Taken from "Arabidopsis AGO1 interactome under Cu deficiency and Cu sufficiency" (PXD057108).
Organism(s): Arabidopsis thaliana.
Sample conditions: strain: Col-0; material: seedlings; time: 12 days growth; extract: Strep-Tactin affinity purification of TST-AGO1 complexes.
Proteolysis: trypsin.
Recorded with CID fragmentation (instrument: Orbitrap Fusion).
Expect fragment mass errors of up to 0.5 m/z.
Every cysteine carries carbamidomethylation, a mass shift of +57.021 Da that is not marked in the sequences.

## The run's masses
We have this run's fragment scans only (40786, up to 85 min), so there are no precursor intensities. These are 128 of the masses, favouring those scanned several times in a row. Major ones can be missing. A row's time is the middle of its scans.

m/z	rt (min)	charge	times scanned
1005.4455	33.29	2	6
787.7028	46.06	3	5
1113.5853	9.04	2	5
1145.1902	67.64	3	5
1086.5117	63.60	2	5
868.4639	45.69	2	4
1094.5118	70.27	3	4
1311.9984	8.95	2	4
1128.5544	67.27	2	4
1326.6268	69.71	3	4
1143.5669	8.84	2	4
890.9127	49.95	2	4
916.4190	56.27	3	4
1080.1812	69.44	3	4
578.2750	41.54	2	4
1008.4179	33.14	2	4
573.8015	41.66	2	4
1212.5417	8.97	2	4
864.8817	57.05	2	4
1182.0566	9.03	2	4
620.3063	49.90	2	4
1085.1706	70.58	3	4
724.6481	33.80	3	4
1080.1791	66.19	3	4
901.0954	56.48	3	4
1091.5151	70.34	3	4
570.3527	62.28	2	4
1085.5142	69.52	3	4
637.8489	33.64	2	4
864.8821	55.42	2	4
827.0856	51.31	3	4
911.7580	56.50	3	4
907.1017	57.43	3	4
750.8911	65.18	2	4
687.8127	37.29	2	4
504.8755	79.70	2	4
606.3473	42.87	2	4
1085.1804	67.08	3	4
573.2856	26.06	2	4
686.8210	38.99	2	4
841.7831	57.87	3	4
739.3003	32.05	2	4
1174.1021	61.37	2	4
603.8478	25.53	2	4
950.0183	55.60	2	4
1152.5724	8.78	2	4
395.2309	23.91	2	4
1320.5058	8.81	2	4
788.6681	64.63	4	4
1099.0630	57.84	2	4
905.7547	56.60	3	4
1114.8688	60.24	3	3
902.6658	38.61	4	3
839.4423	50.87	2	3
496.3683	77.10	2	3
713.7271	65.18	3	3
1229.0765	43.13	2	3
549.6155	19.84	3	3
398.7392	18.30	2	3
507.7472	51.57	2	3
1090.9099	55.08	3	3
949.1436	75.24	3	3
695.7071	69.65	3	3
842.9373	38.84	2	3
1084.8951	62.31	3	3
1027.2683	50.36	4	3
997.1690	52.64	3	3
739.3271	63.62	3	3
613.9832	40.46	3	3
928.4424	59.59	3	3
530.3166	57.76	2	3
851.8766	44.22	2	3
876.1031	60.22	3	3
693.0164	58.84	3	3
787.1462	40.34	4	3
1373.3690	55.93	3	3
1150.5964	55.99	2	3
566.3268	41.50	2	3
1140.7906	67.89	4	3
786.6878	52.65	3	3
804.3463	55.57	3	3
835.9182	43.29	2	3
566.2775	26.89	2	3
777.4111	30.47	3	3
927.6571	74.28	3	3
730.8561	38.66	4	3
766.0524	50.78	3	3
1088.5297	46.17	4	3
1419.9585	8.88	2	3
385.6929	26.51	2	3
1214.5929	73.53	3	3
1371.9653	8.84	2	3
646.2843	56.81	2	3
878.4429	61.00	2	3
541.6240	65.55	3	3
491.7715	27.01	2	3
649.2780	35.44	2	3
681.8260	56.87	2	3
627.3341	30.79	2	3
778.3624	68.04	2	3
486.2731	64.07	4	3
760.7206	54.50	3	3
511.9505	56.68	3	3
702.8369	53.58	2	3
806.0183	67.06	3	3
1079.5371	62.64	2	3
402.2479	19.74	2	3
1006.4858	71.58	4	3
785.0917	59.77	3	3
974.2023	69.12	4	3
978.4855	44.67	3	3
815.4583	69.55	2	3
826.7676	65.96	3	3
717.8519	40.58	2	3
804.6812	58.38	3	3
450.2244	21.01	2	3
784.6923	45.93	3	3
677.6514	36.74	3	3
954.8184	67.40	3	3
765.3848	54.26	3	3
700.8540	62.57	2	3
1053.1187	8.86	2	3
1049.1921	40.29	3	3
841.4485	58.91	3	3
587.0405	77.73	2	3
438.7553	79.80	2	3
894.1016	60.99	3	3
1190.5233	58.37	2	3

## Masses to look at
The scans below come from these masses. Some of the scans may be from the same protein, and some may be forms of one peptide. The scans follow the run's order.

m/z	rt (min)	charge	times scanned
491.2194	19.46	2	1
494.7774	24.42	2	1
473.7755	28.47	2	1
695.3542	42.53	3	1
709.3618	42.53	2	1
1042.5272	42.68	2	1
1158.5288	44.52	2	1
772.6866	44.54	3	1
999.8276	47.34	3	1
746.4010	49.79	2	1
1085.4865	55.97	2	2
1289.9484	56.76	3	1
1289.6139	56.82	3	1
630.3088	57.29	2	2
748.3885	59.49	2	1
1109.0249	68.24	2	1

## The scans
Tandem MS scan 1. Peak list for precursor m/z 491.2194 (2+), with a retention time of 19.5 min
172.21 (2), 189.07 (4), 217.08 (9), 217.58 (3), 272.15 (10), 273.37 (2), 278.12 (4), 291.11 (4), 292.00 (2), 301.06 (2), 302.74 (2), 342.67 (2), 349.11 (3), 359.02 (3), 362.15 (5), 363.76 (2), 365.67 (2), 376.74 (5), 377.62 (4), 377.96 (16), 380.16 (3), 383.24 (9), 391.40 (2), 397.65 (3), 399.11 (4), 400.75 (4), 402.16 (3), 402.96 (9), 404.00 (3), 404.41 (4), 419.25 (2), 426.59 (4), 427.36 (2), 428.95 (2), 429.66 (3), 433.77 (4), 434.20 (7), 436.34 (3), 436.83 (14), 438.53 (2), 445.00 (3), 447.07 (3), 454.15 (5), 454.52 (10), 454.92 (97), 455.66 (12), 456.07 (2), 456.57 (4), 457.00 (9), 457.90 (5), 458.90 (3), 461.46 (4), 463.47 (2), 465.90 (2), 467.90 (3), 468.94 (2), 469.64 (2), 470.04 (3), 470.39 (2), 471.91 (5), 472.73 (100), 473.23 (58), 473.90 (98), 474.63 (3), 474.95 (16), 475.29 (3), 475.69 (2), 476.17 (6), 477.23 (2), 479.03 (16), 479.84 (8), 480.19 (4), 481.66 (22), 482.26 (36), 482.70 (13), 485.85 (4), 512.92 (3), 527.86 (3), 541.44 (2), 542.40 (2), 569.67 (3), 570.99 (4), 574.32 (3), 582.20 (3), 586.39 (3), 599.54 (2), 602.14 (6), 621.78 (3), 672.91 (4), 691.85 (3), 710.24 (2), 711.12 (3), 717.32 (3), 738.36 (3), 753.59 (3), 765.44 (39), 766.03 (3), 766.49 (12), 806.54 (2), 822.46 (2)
Top candidate: SEYDSQPR
How sure: fairly confident, 85%
Matched peaks: 272.15 y2+ +PR | 765.44 y6+ | 217.08 b2+ +SE | 380.16 b3+ +Y | 582.20 b5+ +DS | 710.24 b6+ +Q | 362.15 b3-H2O+ | 189.07 a2+ | 383.24 y3-NH3+ or y6++ | 482.26 precursor-H2O++

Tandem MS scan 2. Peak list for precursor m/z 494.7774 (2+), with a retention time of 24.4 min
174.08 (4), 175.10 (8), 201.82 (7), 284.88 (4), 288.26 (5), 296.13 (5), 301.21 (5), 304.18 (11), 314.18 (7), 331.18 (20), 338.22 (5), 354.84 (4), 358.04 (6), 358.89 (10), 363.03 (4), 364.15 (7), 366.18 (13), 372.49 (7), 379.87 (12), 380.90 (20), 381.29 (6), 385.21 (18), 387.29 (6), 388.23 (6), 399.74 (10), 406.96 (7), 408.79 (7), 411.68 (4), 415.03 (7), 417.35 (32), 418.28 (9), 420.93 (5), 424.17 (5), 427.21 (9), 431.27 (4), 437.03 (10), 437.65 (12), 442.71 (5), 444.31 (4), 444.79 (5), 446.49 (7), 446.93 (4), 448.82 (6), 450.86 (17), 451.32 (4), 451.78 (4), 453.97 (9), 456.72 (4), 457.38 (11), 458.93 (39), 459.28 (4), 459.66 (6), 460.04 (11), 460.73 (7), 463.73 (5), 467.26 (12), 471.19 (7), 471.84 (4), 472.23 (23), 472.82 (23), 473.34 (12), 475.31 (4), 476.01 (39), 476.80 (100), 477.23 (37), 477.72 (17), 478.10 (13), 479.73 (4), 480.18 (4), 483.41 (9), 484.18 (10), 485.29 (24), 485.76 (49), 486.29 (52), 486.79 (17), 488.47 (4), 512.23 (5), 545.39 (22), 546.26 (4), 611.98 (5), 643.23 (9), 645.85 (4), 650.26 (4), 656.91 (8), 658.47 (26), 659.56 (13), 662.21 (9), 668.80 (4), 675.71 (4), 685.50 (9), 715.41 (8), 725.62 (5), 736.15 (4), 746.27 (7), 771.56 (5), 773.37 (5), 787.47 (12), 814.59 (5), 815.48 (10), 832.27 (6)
Top candidate: SNELKLER
How sure: confident, 99%
Matched peaks: 175.10 y1+ +R | 304.18 y2+ +E | 417.35 y3+ +L | 545.39 y4+ +K | 658.47 y5+ +L | 787.47 y6+ +E | 331.18 b3+ +SNE | 444.31 b4+ +L | 685.50 b6+ +KL | 314.18 b3-NH3+ | 427.21 b4-NH3+ | 174.08 a2+ | 485.76 precursor-H2O++ | 418.28 y3+ M+1 | 546.26 y4+ M+1 | 659.56 y5+ M+1

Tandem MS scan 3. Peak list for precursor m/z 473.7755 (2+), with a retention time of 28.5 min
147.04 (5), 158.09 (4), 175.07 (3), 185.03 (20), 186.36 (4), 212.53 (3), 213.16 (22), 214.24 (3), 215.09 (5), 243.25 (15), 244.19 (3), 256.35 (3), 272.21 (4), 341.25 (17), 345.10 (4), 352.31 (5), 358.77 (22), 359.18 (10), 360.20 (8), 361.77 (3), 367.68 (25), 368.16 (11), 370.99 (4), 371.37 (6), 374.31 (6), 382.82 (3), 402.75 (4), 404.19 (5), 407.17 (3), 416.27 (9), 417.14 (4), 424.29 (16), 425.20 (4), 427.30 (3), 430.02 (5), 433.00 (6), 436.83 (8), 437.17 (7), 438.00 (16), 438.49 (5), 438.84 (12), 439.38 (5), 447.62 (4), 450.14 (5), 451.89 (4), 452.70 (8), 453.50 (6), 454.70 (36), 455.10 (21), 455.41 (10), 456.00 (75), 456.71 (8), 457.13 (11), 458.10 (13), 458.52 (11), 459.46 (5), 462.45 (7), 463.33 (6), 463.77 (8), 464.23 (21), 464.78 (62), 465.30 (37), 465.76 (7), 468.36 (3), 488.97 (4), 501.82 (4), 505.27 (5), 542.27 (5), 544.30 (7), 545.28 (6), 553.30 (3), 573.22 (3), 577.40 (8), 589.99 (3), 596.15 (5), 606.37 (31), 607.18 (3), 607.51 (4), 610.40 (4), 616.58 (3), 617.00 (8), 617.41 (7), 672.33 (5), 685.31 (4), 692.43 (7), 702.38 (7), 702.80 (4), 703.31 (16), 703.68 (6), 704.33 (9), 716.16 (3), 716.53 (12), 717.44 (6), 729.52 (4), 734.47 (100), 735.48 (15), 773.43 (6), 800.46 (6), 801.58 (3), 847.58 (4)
Top candidate: VLQTMVQK
How sure: confident, 99%
Matched peaks: 147.04 y1+ +K | 374.31 y3+ +VQ | 505.27 y4+ +M | 606.37 y5+ +T | 734.47 y6+ +Q | 367.68 y6++ | 847.58 y7+ +L | 213.16 b2+ +VL | 341.25 b3+ +Q | 672.33 b6+ +TMV | 800.46 b7+ +Q | 185.03 a2+ | 424.29 b4-H2O+ or y7++ | 464.78 precursor-H2O++ | 607.18 y5+ M+1 | 735.48 y6+ M+1 | 801.58 b7+ M+1

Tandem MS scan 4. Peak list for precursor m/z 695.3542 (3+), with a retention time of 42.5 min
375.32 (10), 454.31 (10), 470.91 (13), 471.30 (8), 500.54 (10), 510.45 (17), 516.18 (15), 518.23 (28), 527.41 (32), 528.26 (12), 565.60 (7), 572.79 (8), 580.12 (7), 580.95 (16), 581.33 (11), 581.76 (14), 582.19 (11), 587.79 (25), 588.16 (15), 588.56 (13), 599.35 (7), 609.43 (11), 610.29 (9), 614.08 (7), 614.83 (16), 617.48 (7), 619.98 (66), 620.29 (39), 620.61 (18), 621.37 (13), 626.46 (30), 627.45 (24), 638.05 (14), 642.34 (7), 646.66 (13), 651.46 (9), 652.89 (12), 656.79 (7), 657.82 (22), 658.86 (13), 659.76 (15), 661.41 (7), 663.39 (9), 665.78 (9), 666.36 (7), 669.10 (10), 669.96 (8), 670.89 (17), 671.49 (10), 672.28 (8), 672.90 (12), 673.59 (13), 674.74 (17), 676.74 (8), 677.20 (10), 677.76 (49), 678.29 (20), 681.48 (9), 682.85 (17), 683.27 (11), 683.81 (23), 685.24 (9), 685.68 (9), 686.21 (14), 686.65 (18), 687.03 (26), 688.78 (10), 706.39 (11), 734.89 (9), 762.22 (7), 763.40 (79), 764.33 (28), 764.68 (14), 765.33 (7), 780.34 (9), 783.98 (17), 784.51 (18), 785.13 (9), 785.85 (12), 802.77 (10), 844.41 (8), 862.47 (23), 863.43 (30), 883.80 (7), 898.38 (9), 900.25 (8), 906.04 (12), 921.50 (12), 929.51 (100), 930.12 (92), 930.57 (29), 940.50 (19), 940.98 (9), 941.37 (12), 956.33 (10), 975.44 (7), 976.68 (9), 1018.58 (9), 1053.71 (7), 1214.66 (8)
Top candidate: ILPRPPDNQLCYVGGDNR
How sure: confident, 99%
Matched peaks: 518.23 y5+ | 617.48 y6+ +V | 780.34 y7+ +Y | 940.50 y8+ +C | 1053.71 y9+ +L | 527.41 y9++ | 802.77 y14++ | 929.51 y16++ +PR | 619.98 y16+++ | 572.79 b10++ | 652.89 b11++ +C | 783.98 b13++ +YV | 898.38 b16++ +GGD | 599.35 y6-H2O+ | 762.22 y7-H2O+

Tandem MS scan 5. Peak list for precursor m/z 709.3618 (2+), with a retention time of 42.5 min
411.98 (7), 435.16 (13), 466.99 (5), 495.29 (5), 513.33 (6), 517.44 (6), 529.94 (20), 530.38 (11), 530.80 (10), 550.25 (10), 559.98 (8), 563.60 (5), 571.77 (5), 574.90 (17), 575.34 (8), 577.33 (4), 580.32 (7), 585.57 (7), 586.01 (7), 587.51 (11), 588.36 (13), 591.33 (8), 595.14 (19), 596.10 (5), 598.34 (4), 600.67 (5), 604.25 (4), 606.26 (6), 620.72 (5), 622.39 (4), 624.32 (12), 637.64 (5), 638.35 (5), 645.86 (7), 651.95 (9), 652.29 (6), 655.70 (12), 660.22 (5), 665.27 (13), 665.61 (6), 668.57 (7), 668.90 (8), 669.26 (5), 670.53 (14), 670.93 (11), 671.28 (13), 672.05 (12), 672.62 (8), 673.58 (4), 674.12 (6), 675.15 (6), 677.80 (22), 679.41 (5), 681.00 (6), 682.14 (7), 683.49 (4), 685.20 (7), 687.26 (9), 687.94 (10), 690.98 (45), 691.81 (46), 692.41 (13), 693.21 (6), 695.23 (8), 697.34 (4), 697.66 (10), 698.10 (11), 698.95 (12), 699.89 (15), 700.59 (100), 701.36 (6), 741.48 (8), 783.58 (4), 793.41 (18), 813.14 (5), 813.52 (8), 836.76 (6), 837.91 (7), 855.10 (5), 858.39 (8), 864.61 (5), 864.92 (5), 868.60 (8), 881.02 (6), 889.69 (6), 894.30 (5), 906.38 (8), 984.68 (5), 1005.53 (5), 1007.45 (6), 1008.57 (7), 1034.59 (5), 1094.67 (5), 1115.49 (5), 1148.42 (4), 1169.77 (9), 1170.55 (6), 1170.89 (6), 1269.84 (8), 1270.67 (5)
Top candidate: GLVNQLKDDMER
How sure: confident, 99%
Matched peaks: 435.16 y3+ +MER | 550.25 y4+ +D | 665.27 y5+ +D | 793.41 y6+ +K | 906.38 y7+ +L | 1034.59 y8+ +Q | 574.90 y9++ +N | 624.32 y10++ +V | 868.60 b8+ | 495.29 b5-NH3+ | 700.59 precursor-H2O++

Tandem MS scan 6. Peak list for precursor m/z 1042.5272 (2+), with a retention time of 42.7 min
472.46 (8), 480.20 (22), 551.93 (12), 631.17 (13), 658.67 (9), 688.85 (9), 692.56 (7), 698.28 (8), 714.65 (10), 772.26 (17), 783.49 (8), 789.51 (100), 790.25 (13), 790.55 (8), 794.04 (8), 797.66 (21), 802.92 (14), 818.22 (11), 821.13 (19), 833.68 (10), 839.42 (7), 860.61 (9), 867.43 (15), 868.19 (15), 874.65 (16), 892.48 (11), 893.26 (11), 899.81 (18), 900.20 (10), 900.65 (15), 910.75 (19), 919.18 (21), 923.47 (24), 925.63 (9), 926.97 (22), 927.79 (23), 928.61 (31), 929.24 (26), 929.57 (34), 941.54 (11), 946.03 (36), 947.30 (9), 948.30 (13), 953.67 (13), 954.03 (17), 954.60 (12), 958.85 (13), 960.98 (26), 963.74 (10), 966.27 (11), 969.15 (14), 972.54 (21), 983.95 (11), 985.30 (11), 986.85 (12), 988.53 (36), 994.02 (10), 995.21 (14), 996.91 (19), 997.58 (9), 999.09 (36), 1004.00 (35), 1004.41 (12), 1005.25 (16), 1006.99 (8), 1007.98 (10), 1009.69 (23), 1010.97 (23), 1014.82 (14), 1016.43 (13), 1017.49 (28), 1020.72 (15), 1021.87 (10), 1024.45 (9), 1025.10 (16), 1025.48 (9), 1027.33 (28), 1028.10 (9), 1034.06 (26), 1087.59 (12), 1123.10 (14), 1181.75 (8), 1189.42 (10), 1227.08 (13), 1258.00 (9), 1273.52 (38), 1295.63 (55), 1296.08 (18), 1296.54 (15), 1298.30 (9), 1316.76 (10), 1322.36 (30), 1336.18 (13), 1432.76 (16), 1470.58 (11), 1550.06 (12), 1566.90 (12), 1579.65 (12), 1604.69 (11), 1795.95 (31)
Top candidate: ILPRPPDNQLCYVGGDNR
How sure: fairly confident, 90%
Matched peaks: 1181.75 y10+ | 1295.63 y11+ +N | 1604.69 y14+ +PPD | 802.92 y14++ | 929.57 y16++ +PR | 480.20 b4+ | 789.51 b7+ +PPD | 1566.90 b13+ | 1795.95 b16+ +GGD | 794.04 y14-H2O++

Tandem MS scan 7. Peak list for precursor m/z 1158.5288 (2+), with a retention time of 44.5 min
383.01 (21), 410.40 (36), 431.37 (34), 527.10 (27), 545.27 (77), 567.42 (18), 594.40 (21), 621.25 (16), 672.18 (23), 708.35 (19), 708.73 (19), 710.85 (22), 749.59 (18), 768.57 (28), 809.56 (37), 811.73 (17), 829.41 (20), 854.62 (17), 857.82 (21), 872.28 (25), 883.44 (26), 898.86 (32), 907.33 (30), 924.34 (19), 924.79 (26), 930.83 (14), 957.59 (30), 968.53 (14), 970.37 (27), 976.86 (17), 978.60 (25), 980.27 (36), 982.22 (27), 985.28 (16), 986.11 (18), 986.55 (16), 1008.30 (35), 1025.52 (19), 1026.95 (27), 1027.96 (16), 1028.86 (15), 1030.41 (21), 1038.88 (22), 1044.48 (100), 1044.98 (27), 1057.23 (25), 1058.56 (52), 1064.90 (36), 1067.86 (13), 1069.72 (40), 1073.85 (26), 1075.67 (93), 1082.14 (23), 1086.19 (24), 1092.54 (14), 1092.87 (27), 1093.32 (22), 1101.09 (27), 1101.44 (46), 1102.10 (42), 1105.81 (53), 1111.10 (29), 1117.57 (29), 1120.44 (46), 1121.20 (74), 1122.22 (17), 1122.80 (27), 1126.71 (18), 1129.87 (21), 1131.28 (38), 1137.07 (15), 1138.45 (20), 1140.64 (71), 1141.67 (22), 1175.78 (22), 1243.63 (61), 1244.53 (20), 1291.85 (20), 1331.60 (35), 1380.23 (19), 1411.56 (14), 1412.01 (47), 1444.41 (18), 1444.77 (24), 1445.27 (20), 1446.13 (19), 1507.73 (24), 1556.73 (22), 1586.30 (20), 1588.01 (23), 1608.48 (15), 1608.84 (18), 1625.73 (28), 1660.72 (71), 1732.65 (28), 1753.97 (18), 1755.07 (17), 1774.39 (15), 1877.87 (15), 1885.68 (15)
Top candidate: ALAESLASENSSMTDTYNQQR
How sure: confident, 99%
Matched peaks: 431.37 y3+ +QQR | 545.27 y4+ +N | 708.35 y5+ +Y | 809.56 y6+ +T | 924.34 y7+ +D | 1025.52 y8+ +T | 1243.63 y10+ +SM | 1444.77 y12+ +NS | 1660.72 y14+ +SE | 872.28 b9+ | 986.55 b10+ +N | 1291.85 b13+ +SSM | 1507.73 b15+ +TD | 1608.84 b16+ +T | 1556.73 y13-NH3+ | 567.42 b6-H2O+ | 854.62 b9-H2O+ | 968.53 b10-H2O+ | 1753.97 b17-H2O+ | 1244.53 y10+ M+1 | 1755.07 b17-H2O+ M+1

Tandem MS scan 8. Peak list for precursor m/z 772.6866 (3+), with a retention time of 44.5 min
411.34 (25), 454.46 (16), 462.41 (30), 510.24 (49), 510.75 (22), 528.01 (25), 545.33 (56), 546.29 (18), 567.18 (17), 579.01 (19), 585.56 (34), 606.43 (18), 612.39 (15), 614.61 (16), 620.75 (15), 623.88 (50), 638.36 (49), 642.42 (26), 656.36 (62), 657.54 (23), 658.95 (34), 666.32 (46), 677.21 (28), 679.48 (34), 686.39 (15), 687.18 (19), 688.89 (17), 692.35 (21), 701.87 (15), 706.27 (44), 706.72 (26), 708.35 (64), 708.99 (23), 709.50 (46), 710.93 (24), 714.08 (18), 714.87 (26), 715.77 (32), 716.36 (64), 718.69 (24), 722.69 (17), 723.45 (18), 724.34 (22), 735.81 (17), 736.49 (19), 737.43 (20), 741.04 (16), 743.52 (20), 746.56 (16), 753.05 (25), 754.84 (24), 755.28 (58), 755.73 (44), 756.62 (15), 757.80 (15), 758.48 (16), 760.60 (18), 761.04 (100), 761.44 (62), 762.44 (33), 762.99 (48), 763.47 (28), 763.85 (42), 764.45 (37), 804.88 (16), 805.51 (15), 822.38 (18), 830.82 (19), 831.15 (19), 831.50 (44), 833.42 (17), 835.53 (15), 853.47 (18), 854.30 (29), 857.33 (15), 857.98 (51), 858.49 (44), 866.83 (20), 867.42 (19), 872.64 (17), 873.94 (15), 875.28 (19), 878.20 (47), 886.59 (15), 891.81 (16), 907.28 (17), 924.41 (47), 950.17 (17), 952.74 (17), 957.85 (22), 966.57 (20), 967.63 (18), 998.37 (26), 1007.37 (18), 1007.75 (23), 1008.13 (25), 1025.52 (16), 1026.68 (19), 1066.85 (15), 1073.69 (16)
The same neutral mass as scan 7, in a different charge state and at about the same time. The peaks in common include that scan's y4+, y5+, y7+ and y8+.
Top candidate: ALAESLASENSSMTDTYNQQR
How sure: confident, 99%
Matched peaks: 545.33 y4+ | 708.35 y5+ +Y | 924.41 y7+ +DT | 1025.52 y8+ +T | 830.82 y14++ | 966.57 y17++ +SLA | 656.36 b7+ | 804.88 b16++ | 886.59 b17++ +Y | 638.36 b7-H2O+ | 546.29 y4+ M+1 | 657.54 b7+ M+1

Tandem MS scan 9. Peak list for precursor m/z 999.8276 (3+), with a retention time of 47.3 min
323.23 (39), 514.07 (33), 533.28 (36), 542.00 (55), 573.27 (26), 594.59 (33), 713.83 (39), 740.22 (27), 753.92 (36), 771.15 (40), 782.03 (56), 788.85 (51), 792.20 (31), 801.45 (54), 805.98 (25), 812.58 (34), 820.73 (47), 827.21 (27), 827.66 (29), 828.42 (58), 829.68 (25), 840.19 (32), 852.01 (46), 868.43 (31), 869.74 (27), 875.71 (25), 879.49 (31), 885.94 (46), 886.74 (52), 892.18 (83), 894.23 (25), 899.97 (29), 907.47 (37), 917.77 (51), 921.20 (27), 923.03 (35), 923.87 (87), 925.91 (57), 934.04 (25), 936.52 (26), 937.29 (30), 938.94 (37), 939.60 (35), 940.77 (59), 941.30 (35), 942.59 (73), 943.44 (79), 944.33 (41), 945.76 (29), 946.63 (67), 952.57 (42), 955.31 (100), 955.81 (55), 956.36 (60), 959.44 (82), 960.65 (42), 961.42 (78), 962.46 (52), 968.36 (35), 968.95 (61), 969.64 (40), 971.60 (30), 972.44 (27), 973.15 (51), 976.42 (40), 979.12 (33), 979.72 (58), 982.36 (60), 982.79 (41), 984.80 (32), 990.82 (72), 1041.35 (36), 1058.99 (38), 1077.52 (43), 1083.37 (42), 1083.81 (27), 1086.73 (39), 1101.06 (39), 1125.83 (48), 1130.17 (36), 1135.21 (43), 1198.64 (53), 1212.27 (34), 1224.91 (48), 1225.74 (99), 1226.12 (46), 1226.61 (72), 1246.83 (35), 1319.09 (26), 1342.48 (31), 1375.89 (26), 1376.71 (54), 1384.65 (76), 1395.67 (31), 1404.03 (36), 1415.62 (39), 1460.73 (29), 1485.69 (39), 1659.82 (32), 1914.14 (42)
Top candidate: DLTVNTRPEVVPYSNIDKQSSESFDR with an M+1 precursor
How sure: leaning, 75%
Matched peaks: 740.22 y6+ | 827.66 y7+ +S | 955.31 y8+ +Q | 1083.37 y9+ +K | 1198.64 y10+ +D | 936.52 y16++ | 1384.65 y24++ | 923.87 y24+++ | 961.42 y25+++ +L | 514.07 b9++ | 1125.83 b10+ +V | 1224.91 b11+ +V | 899.97 b16++ | 1914.14 b17+ +D | 829.68 y14-H2O++ | 1375.89 y24-H2O++

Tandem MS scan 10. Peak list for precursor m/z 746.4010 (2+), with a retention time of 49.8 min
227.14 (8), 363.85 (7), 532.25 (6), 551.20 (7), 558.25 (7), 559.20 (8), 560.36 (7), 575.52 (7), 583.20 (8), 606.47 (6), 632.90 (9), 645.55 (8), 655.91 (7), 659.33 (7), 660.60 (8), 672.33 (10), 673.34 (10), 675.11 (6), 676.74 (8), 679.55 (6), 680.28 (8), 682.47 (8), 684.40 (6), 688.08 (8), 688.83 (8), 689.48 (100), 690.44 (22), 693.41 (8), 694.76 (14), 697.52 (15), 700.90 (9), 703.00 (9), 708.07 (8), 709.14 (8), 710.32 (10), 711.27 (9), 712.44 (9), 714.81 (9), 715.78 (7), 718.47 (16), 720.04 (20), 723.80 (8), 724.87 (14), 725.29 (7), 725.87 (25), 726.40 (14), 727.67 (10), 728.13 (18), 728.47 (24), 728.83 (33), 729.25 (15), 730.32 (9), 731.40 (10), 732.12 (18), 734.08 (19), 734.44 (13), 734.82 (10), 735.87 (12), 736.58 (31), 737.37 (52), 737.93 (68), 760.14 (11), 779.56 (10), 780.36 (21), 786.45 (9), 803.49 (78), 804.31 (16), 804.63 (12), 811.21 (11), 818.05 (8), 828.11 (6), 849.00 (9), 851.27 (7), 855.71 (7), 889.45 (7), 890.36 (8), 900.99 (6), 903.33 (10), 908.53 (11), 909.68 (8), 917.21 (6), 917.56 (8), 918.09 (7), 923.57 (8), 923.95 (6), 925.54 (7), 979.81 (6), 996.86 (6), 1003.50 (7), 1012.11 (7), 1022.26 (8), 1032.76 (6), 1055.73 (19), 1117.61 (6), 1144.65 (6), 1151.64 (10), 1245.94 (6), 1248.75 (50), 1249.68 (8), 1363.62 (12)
Top candidate: SRPSFLDSLNISR
How sure: confident, 99%
Matched peaks: 689.48 y6+ | 917.56 y8+ +LD | 1151.64 y10+ +SF | 1248.75 y11+ +P | 703.00 y12++ +R | 575.52 b5+ | 803.49 b7+ +LD | 890.36 b8+ +S | 1003.50 b9+ +L | 1117.61 b10+ +N | 227.14 b2-NH3+ | 558.25 b5-NH3+ | 786.45 b7-NH3+ or y7-H2O+ | 737.37 precursor-H2O++ | 690.44 y6+ M+1 | 1249.68 y11+ M+1

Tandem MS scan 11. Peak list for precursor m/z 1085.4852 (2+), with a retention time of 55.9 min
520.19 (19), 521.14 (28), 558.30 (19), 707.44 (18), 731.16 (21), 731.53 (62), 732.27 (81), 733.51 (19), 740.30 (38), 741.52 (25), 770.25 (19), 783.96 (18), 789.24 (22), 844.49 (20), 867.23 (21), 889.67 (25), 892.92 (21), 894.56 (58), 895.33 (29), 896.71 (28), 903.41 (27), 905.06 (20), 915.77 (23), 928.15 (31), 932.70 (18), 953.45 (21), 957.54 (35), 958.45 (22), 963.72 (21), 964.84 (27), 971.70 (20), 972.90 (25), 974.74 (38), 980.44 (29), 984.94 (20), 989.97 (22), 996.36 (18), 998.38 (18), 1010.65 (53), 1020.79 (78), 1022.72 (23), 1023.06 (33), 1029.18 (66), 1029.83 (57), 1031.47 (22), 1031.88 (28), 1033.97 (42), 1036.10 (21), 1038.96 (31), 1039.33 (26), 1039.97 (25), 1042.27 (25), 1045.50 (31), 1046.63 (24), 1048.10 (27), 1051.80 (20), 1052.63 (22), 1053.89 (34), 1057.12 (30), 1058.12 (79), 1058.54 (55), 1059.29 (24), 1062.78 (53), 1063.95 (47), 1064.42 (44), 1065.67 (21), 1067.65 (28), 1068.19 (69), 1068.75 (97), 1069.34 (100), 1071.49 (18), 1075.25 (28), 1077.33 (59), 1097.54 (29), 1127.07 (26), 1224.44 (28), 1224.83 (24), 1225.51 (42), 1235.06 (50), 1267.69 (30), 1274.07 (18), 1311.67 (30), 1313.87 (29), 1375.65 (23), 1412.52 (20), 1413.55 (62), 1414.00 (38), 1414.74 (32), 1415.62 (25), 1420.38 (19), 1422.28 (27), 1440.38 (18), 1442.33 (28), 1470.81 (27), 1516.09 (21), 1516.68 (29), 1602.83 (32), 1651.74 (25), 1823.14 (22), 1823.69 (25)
Top candidate: DSNGPSSLTSGASDYPNPFEK
How sure: fairly confident, 90%
Matched peaks: 520.19 y4+ | 731.53 y6+ +PN | 894.56 y7+ +Y | 1224.44 y11+ | 1311.67 y12+ +S | 1412.52 y13+ +T | 558.30 b6+ | 740.30 b8-H2O+

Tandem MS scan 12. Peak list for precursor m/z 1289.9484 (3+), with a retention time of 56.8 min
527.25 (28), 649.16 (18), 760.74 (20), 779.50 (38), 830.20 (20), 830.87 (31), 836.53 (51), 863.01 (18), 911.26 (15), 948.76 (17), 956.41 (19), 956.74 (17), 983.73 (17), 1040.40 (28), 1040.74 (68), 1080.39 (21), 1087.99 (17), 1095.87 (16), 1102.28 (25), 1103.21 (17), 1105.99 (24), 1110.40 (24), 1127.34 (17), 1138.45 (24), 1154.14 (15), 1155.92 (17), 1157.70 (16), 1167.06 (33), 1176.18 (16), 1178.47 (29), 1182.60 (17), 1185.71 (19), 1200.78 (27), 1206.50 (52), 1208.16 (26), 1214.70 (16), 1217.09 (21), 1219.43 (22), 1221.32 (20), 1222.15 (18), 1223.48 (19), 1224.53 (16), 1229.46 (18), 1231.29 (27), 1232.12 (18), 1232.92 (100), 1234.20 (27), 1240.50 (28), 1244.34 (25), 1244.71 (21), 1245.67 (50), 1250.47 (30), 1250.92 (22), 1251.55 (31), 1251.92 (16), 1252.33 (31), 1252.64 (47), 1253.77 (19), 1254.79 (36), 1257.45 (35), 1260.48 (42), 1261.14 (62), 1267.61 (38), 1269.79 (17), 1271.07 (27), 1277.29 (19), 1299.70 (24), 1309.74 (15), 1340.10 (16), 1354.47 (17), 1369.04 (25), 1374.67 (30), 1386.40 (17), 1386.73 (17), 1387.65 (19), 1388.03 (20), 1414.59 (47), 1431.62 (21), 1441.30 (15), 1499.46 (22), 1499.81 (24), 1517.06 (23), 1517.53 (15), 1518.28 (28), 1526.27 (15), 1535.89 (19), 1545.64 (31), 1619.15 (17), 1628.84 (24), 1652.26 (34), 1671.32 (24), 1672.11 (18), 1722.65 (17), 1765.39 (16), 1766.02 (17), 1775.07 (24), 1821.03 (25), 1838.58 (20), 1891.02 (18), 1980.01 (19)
Top candidate: APETQYQ[+0.9840]HPEIQADLVTSSGSQLSGSDGFGPSYISGR
How sure: tentative, 45%
Next best: APETQYQHPEIQADLVTSSGSQLSGSDGFGPSYISGR with an M+1 precursor - doubtful, 25%; APETQYQHPEIQADLVTSSGSQ[+0.9840]LSGSDGFGPSYISGR - doubtful, 5%
Matched peaks, assuming the first: 779.50 y7+ | 836.53 y8+ +G | 983.73 y9+ +F | 1040.74 y10+ +G | 1299.70 y13+ +GSD | 1386.73 y14+ +S | 1499.81 y15+ +L | 1223.48 y25++ | 1671.32 y32++ | 1234.20 y35+++ +ETQ | 527.25 b5+ | 956.41 b8+ +YQ[+0.9840]H | 1182.60 b10+ +PE | 1414.59 b27++ | 1545.64 b30++ +GFG | 1232.92 b23-H2O++ | 1838.58 b36-H2O++

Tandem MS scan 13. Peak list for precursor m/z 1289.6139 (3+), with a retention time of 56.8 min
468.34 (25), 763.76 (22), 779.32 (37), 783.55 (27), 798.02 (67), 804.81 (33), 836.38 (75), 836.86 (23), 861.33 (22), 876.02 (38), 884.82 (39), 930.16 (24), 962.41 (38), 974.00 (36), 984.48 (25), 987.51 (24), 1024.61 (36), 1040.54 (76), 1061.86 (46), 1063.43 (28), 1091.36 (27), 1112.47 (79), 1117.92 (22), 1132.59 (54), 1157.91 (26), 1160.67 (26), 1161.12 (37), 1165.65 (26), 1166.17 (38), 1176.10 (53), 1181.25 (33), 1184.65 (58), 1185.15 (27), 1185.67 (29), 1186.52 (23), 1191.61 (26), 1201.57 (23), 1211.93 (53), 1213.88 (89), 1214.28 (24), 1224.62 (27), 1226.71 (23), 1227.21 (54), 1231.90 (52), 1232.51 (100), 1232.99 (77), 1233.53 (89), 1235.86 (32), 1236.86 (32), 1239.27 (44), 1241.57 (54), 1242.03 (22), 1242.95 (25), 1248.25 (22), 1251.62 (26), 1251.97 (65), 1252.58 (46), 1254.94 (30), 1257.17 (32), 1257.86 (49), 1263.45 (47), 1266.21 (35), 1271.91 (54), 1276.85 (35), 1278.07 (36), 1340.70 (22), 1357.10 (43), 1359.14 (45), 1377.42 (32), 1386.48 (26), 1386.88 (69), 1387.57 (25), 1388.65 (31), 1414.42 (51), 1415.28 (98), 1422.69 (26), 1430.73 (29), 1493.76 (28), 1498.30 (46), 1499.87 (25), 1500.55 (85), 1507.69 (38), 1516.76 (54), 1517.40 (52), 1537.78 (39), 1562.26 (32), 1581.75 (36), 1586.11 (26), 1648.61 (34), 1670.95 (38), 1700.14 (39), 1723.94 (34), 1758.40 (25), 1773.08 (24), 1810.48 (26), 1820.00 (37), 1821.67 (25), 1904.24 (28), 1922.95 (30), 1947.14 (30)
Top candidate: APETQYQHPEIQADLVTSSGSQLSGSDGFGPSYISGR
How sure: fairly confident, 90%
Matched peaks: 779.32 y7+ | 836.38 y8+ +G | 1040.54 y10+ +GF | 1386.88 y14+ | 1499.87 y15+ +L | 930.16 y19++ | 1670.95 y32++ | 1266.21 y36+++ | 1422.69 b12+ | 1493.76 b13+ +A | 861.33 b15++ +DL | 1184.65 b22++ | 1241.57 b23++ +L | 1357.10 b26++ +SGS | 1414.42 b27++ +D | 1224.62 y12-H2O+ | 1214.28 y25-H2O++

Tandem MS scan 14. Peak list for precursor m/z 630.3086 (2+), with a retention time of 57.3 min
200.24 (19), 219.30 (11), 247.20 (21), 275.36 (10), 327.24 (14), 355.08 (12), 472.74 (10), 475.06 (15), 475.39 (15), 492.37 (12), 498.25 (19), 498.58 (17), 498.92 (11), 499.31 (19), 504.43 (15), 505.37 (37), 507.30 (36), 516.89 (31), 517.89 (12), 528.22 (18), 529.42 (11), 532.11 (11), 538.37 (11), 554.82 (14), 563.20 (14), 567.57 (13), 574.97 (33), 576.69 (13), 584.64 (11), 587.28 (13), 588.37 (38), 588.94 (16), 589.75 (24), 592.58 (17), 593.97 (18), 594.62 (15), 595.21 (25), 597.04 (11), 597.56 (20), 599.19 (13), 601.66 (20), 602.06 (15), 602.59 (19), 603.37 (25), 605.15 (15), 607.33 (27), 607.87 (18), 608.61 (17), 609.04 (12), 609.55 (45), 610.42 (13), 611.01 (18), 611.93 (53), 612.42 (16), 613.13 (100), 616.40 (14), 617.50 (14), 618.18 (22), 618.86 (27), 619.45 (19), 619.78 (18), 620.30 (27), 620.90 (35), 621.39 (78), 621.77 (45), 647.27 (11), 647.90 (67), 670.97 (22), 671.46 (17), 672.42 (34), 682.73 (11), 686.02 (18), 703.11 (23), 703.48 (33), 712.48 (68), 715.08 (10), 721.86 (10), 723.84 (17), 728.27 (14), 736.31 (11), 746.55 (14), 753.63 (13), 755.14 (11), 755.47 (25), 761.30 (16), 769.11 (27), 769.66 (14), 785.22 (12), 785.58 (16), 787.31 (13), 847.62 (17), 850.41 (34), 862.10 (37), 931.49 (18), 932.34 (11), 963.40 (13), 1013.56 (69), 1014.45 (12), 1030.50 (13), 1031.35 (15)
Top candidate: VFYFDIGENR
How sure: confident, 98%
Matched peaks: 475.39 y4+ | 588.37 y5+ +I | 703.48 y6+ +D | 850.41 y7+ +F | 1013.56 y8+ +Y | 507.30 y8++ | 247.20 b2+ +VF | 672.42 b5+ +YFD | 219.30 a2+ | 621.39 precursor-H2O++ | 1014.45 y8+ M+1

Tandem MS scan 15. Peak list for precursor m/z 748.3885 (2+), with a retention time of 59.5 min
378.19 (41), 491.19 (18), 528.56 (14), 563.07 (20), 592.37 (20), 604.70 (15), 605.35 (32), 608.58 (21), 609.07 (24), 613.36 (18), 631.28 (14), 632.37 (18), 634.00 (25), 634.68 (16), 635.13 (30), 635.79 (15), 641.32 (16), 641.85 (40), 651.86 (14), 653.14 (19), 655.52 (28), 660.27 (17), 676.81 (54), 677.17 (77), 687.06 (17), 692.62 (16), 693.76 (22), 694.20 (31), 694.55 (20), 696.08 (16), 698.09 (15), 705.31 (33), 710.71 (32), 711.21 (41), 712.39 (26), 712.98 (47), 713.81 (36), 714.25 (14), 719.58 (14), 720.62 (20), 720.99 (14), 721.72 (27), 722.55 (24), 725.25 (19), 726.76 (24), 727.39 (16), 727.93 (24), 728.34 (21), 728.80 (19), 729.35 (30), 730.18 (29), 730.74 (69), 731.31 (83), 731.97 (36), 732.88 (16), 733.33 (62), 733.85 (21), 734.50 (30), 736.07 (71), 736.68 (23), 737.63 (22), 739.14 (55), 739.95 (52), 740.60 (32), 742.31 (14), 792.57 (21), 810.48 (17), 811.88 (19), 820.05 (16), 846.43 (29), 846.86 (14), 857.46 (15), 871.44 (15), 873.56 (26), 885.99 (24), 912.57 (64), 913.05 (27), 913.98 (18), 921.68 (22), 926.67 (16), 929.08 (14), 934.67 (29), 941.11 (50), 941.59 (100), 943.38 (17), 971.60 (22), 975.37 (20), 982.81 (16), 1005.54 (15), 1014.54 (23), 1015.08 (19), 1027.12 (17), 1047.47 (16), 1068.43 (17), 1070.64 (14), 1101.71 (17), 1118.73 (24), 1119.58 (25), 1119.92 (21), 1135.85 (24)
Top candidate: VDFSNSLELIGSSK
How sure: fairly confident, 90%
Matched peaks: 378.19 y4+ | 491.19 y5+ +I | 733.33 y7+ +EL | 846.43 y8+ +L | 1047.47 y10+ +NS | 563.07 b5+ | 1005.54 b9+ | 739.14 precursor-H2O++

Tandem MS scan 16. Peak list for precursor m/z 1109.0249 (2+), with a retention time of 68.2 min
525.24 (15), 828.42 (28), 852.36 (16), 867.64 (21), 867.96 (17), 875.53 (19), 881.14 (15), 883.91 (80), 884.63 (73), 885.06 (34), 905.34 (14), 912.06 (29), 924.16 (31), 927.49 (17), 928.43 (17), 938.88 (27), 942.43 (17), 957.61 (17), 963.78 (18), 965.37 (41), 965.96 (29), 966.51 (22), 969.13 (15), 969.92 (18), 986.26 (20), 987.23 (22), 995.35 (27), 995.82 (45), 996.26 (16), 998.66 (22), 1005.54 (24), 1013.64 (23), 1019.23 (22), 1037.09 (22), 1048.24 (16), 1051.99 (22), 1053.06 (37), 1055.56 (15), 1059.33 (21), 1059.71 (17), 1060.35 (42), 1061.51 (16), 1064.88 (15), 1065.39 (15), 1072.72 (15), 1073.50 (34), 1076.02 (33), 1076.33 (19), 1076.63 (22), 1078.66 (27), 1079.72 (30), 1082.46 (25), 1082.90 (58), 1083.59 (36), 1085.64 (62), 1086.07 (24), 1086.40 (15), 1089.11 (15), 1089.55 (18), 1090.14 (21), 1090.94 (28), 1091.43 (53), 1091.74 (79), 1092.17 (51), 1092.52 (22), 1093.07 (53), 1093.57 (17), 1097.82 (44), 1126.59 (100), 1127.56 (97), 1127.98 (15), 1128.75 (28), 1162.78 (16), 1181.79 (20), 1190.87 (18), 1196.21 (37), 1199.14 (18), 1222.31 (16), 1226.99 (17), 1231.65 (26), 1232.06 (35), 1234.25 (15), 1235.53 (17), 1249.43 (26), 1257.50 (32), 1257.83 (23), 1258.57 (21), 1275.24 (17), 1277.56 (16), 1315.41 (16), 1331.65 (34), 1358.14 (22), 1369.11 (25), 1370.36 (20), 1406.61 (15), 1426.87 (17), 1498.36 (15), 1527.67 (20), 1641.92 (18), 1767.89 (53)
Top candidate: SSLYPAANGVMPGFTDFSMPK
How sure: fairly confident, 90%
Matched peaks: 1126.59 y10+ | 1257.50 y11+ +M | 1527.67 y14+ +NGV | 883.91 y17++ +PAA | 965.37 y18++ +Y | 1091.74 b11+ | 942.43 b10-H2O+ | 1073.50 b11-H2O+

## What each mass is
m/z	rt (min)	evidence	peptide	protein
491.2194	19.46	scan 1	SEYDSQPR	AT4g05150/C17L7_70 (Q940N7)
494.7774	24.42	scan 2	SNELKLER	BLI
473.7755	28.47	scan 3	VLQTMVQK	BLI
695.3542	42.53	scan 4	ILPRPPDNQLCYVGGDNR	AT4g05150/C17L7_70 (Q940N7)
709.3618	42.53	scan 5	GLVNQLKDDMER	BLI
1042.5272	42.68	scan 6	ILPRPPDNQLCYVGGDNR	AT4g05150/C17L7_70 (Q940N7)
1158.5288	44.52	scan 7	ALAESLASENSSMTDTYNQQR	BLI
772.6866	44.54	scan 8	ALAESLASENSSMTDTYNQQR	BLI
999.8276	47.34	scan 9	DLTVNTRPEVVPYSNIDKQSSESFDR with an M+1 precursor (uncertain)	BLI, if the peptide is right
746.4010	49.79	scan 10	SRPSFLDSLNISR	BLI
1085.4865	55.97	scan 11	DSNGPSSLTSGASDYPNPFEK	BLI
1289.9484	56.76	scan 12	APETQYQ[+0.9840]HPEIQADLVTSSGSQLSGSDGFGPSYISGR (only a guess)	BLI, if the peptide is right
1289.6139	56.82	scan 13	APETQYQHPEIQADLVTSSGSQLSGSDGFGPSYISGR	BLI
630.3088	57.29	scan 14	VFYFDIGENR	PURA1
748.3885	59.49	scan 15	VDFSNSLELIGSSK	BLI
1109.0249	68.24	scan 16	SSLYPAANGVMPGFTDFSMPK	BLI

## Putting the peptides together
- Scans 1, 4 and 6: 2 peptides of AT4g05150/C17L7_70 (At4g05150, Q940N7). These scans cover residues 51-58 and 69-86 of its 477 residues.
- Scans 2, 3, 5, 7, 8, 10, 11, 13, 15 and 16: 9 peptides of Protein BLISTER (BLI, Q9LIQ9). These scans cover residues 110-123, 260-309, 311-331, 334-354, 385-417, 469-476 and 515-522 of its 714 residues. Scans 9 and 12 may belong here too.